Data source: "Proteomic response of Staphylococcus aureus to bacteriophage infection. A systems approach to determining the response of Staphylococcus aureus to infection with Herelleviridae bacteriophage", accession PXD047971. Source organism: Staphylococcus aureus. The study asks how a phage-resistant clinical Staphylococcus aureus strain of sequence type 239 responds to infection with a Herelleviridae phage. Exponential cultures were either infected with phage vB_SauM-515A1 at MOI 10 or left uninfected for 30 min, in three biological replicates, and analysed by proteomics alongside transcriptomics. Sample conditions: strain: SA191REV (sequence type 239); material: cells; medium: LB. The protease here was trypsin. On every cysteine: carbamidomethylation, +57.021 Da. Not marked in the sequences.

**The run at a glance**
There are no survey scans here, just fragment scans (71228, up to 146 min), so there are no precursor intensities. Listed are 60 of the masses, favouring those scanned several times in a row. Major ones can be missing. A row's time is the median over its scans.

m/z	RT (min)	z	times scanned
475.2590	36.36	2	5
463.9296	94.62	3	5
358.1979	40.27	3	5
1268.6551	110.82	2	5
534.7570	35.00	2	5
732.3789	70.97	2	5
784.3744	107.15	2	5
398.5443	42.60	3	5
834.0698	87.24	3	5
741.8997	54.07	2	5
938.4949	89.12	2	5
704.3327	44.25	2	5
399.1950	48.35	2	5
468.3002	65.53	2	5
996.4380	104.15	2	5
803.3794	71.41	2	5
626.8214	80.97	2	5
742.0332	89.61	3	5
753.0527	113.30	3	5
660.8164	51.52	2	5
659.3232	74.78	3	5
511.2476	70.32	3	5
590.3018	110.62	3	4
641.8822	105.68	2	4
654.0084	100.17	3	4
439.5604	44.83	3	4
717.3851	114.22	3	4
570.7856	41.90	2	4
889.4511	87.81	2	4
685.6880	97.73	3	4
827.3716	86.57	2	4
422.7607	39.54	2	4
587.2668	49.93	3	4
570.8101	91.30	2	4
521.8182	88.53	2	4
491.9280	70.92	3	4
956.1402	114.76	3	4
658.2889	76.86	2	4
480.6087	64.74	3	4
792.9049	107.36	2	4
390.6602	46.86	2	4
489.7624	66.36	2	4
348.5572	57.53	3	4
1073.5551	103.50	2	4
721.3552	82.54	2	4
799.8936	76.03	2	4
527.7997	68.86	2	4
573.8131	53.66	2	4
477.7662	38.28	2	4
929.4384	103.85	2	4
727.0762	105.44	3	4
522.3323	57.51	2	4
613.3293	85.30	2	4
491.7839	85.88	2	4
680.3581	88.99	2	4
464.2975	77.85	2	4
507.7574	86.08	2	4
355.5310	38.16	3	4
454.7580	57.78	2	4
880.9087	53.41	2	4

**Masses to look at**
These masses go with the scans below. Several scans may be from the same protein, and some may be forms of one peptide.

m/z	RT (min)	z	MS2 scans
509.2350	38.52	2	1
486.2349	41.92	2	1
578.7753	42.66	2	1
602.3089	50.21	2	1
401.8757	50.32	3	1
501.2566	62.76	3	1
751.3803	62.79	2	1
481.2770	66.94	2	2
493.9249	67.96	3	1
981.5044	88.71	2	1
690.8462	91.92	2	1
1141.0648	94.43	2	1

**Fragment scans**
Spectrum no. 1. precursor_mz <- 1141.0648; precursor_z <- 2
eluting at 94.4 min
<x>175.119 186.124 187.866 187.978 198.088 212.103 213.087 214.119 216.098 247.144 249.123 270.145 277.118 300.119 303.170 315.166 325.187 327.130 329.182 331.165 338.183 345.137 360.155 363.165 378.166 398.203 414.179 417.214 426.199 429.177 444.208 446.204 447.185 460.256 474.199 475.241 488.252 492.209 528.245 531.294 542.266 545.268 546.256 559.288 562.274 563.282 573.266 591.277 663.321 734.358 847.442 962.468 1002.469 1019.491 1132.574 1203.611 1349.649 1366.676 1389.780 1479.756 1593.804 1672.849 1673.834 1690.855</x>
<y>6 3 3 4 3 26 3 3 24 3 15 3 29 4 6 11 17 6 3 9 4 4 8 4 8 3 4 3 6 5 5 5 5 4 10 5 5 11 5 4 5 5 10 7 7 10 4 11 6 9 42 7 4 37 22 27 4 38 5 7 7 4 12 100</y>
Call: FETNVPNIYAIGDIATSHYR
Certainty: firm, 99%
Source protein: Coenzyme A disulfide reductase (cdr, Q99VC0)
Annotated peaks: {"y1": 175.119, "internal NV-CO": 186.124, "internal TN-H2O": 198.088, "internal PN": 212.103, "internal NV": 214.119, "internal TN": 216.098, "a2": 249.123, "b2": 277.118, "internal TNV": 315.166, "internal PNI": 325.187, "y2": 338.183, "b3-H2O": 360.155, "b3": 378.166, "internal ETNV": 444.208, "b4-H2O": 474.199, "y3": 475.241, "internal PNIY": 488.252, "b4": 492.209, "internal PNIYA": 559.288, "y4": 562.274, "a5": 563.282, "b5-H2O": 573.266, "b5": 591.277, "y5": 663.321, "y6": 734.358, "y7": 847.442, "y8": 962.468, "y9-NH3": 1002.469, "y9": 1019.491, "y10": 1132.574, "y11": 1203.611, "y12-NH3": 1349.649, "y12": 1366.676, "y13": 1479.756, "y14": 1593.804, "y15-H2O": 1672.849, "y15-NH3": 1673.834, "y15": 1690.855}

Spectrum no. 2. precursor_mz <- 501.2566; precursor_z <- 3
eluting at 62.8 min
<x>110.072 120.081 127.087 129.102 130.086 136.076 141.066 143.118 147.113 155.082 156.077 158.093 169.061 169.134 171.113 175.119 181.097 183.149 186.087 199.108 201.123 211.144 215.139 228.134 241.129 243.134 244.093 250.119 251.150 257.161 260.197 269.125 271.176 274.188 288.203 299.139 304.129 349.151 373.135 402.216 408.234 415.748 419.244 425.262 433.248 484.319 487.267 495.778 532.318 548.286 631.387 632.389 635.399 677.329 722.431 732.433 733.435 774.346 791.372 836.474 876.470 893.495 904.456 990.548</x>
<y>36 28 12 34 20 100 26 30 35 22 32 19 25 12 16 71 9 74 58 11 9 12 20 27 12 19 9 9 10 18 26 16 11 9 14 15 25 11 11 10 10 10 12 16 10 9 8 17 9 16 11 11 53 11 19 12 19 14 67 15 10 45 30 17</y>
Call: ANYYPGNSPLHLR
Certainty: firm, 99%
Source protein: Coenzyme A disulfide reductase (cdr, Q99VC0)
Annotated peaks: {"imm. H": 110.072, "imm. Y": 136.076, "a2": 158.093, "b2-NH3": 169.061, "y1": 175.119, "b2": 186.087, "internal PGN": 269.125, "y2-NH3": 271.176, "y2": 288.203, "b3": 349.151, "y3-NH3": 408.234, "y3": 425.262, "y9-NH3²⁺": 487.267, "y9²⁺": 495.778, "y5": 635.399, "y6": 722.431, "y7": 836.474, "y8-NH3": 876.470, "y8": 893.495, "y9": 990.548}

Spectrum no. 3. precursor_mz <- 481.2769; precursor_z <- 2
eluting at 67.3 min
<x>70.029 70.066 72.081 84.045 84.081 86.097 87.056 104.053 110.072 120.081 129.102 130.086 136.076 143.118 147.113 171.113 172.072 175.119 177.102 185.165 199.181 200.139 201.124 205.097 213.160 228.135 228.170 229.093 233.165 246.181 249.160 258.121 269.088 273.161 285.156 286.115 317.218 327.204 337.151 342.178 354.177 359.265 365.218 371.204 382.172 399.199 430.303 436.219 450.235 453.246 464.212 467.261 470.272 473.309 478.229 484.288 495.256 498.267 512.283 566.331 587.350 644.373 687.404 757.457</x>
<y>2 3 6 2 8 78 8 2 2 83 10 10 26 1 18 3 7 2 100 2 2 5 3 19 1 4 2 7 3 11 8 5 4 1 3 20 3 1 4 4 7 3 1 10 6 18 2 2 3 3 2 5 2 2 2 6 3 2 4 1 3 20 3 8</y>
Call: GFLGNNIVK
Certainty: firm, 99%
Source protein: Coenzyme A disulfide reductase (cdr, Q99VC0)
Annotated peaks: {"imm. V": 72.081, "imm. K-NH3": 84.081, "imm. L/I": 86.097, "imm. N": 87.056, "imm. F": 120.081, "y1-H2O": 129.102, "y1-NH3": 130.086, "internal LG-CO": 143.118, "y1": 147.113, "internal LG": 171.113, "internal GN": 172.072, "a2": 177.102, "internal IV-CO": 185.165, "internal NI-CO": 200.139, "b2": 205.097, "internal IV": 213.160, "internal NI": 228.135, "y2-H2O": 228.170, "internal NN": 229.093, "y2": 246.181, "internal LGN": 285.156, "internal GNN": 286.115, "internal NIV": 327.204, "internal NNI": 342.178, "y3": 359.265, "internal LGNN": 399.199, "y4": 473.309, "y5": 587.350, "y6": 644.373, "y7": 757.457}

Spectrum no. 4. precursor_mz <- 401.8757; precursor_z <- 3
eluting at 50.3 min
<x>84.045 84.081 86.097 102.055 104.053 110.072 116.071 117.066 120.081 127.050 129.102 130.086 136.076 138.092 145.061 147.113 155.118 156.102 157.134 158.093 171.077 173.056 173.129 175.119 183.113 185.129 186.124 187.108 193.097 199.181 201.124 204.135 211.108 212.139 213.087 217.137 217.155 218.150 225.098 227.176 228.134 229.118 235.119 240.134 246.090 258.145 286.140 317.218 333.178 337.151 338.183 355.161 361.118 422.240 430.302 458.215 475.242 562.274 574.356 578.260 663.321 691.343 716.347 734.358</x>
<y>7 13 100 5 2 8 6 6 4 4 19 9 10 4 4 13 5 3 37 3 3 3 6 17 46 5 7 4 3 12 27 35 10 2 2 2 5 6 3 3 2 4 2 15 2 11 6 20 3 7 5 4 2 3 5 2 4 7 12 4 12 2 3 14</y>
Against scan 1, this peptide measures about 1077.51 Da lighter. Shared peaks include that scan's y1, y2, y3, y4, y5 and y6.
Call: AIGDIATSHYR
Certainty: firm, 98%
Source protein: Coenzyme A disulfide reductase (cdr, Q99VC0)
Annotated peaks: {"imm. L/I": 86.097, "imm. H": 110.072, "imm. Y": 136.076, "a2": 157.134, "y1-NH3": 158.093, "y1": 175.119, "b2": 185.129, "internal IGD": 286.140, "y2": 338.183, "y3-NH3": 458.215, "y3": 475.242, "y4": 562.274, "y5": 663.321, "y6-H2O": 716.347, "y6": 734.358}

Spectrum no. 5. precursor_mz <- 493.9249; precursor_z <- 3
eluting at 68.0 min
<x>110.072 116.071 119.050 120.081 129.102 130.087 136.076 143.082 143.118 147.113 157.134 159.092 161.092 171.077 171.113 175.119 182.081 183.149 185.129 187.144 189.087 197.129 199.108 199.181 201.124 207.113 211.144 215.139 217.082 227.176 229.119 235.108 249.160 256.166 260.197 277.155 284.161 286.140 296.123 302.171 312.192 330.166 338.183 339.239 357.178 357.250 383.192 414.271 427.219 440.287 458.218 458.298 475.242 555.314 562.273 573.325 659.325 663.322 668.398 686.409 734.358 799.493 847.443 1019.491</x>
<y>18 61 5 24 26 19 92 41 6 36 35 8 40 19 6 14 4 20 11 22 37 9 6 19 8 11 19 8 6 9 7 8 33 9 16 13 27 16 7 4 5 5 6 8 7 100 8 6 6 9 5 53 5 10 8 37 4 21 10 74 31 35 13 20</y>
Compared with scan 4, this peptide measures about 276.15 Da heavier. The peaks in common include scan 4's y1, y2, y3, y4, y5 and y6.
Call: IYAIGDIATSHYR
Certainty: firm, 99%
Source protein: Coenzyme A disulfide reductase (cdr, Q99VC0)
Annotated peaks: {"imm. H": 110.072, "imm. Y": 136.076, "y1": 175.119, "a2": 249.160, "b2": 277.155, "internal IGD": 286.140, "y2": 338.183, "internal AIGD": 357.178, "y3-NH3": 458.218, "y3": 475.242, "y4": 562.273, "y5": 663.322, "y6": 734.358, "y7": 847.443, "y9": 1019.491}

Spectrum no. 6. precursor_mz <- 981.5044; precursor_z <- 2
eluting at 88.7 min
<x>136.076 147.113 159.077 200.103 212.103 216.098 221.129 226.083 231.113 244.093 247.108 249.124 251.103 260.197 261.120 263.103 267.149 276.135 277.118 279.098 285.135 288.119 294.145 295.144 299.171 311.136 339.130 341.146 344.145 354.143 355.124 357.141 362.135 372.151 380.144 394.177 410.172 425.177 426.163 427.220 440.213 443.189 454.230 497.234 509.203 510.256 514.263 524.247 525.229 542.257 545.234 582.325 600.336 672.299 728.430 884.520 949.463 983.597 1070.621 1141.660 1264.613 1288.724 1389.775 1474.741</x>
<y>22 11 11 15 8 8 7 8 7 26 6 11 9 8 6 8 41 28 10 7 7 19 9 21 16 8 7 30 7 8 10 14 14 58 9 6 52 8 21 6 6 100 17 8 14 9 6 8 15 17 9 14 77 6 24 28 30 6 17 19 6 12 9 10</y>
Call: FFDYTFASVGVKPNELK
Certainty: firm, 99%
Source protein: Coenzyme A disulfide reductase (cdr, Q99VC0)
Annotated peaks: {"imm. Y": 136.076, "y1": 147.113, "y2": 260.197, "a2": 267.149, "b2": 295.144, "internal PNE": 341.146, "internal DYT-H2O": 362.135, "internal DYT": 380.144, "b3": 410.172, "internal FDY": 426.163, "internal PNEL": 454.230, "y5-H2O": 582.325, "y5": 600.336, "y6": 728.430, "y8": 884.520, "y9": 983.597, "y10": 1070.621, "y11": 1141.660, "y12": 1288.724, "y13": 1389.775}

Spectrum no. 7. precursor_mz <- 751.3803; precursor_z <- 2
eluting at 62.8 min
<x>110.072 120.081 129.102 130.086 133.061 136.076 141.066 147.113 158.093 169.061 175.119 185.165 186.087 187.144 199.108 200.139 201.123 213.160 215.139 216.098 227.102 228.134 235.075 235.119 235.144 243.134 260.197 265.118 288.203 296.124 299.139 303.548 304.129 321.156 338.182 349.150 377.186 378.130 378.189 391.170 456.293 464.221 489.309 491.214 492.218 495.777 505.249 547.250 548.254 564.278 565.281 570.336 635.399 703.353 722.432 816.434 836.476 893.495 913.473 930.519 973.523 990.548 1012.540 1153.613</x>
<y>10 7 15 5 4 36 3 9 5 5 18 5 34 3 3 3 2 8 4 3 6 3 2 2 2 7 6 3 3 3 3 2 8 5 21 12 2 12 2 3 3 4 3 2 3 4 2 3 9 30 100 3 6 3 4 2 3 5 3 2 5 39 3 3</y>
The same neutral mass as scan 2, in a different charge state and at about the same time. Recurring here: scan 2's y1, y2, y5, y6, y7, y8, y9 and y9²⁺.
Call: ANYYPGNSPLHLR
Certainty: firm, 99%
Source protein: Coenzyme A disulfide reductase (cdr, Q99VC0)
Annotated peaks: {"imm. H": 110.072, "imm. Y": 136.076, "a2": 158.093, "b2-NH3": 169.061, "y1": 175.119, "b2": 186.087, "y2": 288.203, "a3": 321.156, "b3": 349.150, "y9²⁺": 495.777, "y5": 635.399, "y6": 722.432, "y7": 836.476, "y8": 893.495, "y9-NH3": 973.523, "y9": 990.548, "y10": 1153.613}

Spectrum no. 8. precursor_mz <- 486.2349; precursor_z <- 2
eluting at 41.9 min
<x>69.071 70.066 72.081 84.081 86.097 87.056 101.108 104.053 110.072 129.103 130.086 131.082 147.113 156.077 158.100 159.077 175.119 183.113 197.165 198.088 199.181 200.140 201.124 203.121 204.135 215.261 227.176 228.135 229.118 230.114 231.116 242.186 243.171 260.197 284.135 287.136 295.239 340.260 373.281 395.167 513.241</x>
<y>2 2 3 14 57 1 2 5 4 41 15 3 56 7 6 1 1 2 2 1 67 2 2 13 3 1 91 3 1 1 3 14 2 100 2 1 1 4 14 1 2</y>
Call: MVEVTQGAH
Certainty: speculative, 35%
Source protein: Coenzyme A disulfide reductase (cdr, Q99VC0), if the peptide is right
Annotated peaks: {"imm. V": 72.081, "imm. M": 104.053, "imm. H": 110.072, "y1": 156.077, "y4-NH3²⁺": 198.088, "a2": 203.121, "b2": 231.116, "y3": 284.135, "y4-NH3": 395.167, "y5": 513.241}

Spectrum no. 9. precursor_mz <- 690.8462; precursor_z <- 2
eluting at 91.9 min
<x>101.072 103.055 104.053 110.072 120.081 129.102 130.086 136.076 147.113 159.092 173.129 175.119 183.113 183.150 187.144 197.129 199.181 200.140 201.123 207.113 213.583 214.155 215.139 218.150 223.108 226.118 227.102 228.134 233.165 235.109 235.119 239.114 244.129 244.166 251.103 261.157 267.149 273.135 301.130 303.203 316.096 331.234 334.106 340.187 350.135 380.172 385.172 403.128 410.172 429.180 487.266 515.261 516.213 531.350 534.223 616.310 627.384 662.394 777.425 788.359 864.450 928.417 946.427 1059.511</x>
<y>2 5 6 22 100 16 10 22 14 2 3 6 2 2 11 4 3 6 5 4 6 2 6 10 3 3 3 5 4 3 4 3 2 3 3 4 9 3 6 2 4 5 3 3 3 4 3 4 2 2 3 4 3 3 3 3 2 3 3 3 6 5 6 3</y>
Call: unidentified

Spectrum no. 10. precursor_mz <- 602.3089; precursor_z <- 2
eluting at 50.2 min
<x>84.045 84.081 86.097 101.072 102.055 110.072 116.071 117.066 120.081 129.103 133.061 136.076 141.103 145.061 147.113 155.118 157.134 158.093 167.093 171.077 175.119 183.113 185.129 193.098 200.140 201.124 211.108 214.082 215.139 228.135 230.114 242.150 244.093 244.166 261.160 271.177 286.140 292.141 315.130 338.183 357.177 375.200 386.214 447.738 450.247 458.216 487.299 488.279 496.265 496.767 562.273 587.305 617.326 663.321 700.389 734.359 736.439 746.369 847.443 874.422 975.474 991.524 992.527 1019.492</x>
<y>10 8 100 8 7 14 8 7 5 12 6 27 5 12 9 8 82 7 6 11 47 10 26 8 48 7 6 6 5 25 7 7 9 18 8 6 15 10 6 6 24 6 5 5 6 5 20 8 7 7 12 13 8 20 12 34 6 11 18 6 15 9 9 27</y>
Same neutral mass as scan 4, at another charge and at about the same time. The peaks in common include scan 4's b2, y1, y2, y4, y5 and y6.
Call: AIGDIATSHYR
Certainty: firm, 99%
Source protein: Coenzyme A disulfide reductase (cdr, Q99VC0)
Annotated peaks: {"imm. L/I": 86.097, "imm. H": 110.072, "imm. Y": 136.076, "a2": 157.134, "y1-NH3": 158.093, "y1": 175.119, "b2": 185.129, "b3": 242.150, "internal IGD": 286.140, "y2": 338.183, "b4": 357.177, "y3-NH3": 458.216, "y4": 562.273, "y5": 663.321, "y6": 734.359, "y7": 847.443, "y9": 1019.492}

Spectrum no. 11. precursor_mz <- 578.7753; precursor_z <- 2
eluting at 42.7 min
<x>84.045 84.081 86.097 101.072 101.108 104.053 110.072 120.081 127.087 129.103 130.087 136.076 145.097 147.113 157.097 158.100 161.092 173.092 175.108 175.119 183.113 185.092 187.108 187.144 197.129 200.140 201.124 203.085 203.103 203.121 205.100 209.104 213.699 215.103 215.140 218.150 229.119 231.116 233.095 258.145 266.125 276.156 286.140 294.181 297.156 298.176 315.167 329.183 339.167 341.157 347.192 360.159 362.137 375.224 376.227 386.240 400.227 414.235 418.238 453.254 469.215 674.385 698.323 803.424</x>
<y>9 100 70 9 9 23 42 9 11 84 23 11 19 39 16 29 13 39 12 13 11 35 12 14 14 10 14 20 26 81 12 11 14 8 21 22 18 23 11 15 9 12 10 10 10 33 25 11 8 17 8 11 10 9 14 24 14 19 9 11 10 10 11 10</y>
Call: MVEVTQGAHAN
Certainty: tentative, 55%
Source protein: Coenzyme A disulfide reductase (cdr, Q99VC0), if the peptide is right
Annotated peaks: {"imm. E-H2O": 84.045, "imm. Q": 101.072, "imm. M": 104.053, "imm. H": 110.072, "a2": 203.121, "b2": 231.116, "y3": 341.157, "b3": 360.159, "y5": 469.215, "y7": 698.323}

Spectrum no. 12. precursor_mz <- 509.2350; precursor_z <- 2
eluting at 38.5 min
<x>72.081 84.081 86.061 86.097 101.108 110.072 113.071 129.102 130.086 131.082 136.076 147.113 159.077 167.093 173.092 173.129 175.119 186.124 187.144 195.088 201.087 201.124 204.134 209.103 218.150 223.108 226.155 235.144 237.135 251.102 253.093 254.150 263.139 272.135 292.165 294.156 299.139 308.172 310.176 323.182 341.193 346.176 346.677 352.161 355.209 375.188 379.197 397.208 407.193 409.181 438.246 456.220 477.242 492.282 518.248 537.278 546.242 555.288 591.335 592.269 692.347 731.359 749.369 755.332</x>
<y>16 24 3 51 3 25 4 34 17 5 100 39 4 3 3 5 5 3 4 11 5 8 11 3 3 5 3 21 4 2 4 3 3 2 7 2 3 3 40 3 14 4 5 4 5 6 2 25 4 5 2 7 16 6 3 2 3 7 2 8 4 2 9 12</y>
Call: VYYDTSNR
Certainty: tentative, 60%
Source protein: Coenzyme A disulfide reductase (cdr, Q99VC0), if the peptide is right
Annotated peaks: {"imm. V": 72.081, "imm. Y": 136.076, "y1": 175.119, "a2": 235.144, "b2": 263.139, "y2-NH3": 272.135, "y4": 477.242, "y5": 592.269, "y6": 755.332}

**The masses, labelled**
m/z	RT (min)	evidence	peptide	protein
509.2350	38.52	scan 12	VYYDTSNR (uncertain)	cdr, if the peptide is right
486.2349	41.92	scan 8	MVEVTQGAH (only a guess)	cdr, if the peptide is right
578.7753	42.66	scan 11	MVEVTQGAHAN (uncertain)	cdr, if the peptide is right
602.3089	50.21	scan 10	AIGDIATSHYR	cdr
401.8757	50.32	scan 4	AIGDIATSHYR	cdr
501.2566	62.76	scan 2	ANYYPGNSPLHLR	cdr
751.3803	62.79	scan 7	ANYYPGNSPLHLR	cdr
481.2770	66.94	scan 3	GFLGNNIVK	cdr
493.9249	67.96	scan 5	IYAIGDIATSHYR	cdr
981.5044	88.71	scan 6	FFDYTFASVGVKPNELK	cdr
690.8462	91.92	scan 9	unlabelled	-
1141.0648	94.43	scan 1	FETNVPNIYAIGDIATSHYR	cdr

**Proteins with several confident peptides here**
- Scans 1, 2, 3, 4, 5, 6, 7 and 10: 6 peptides of Coenzyme A disulfide reductase (cdr, Q99VC0). These scans cover residues 265-284, 319-344 and 359-371 of its 438 residues. Scans 8, 11 and 12 may belong here too.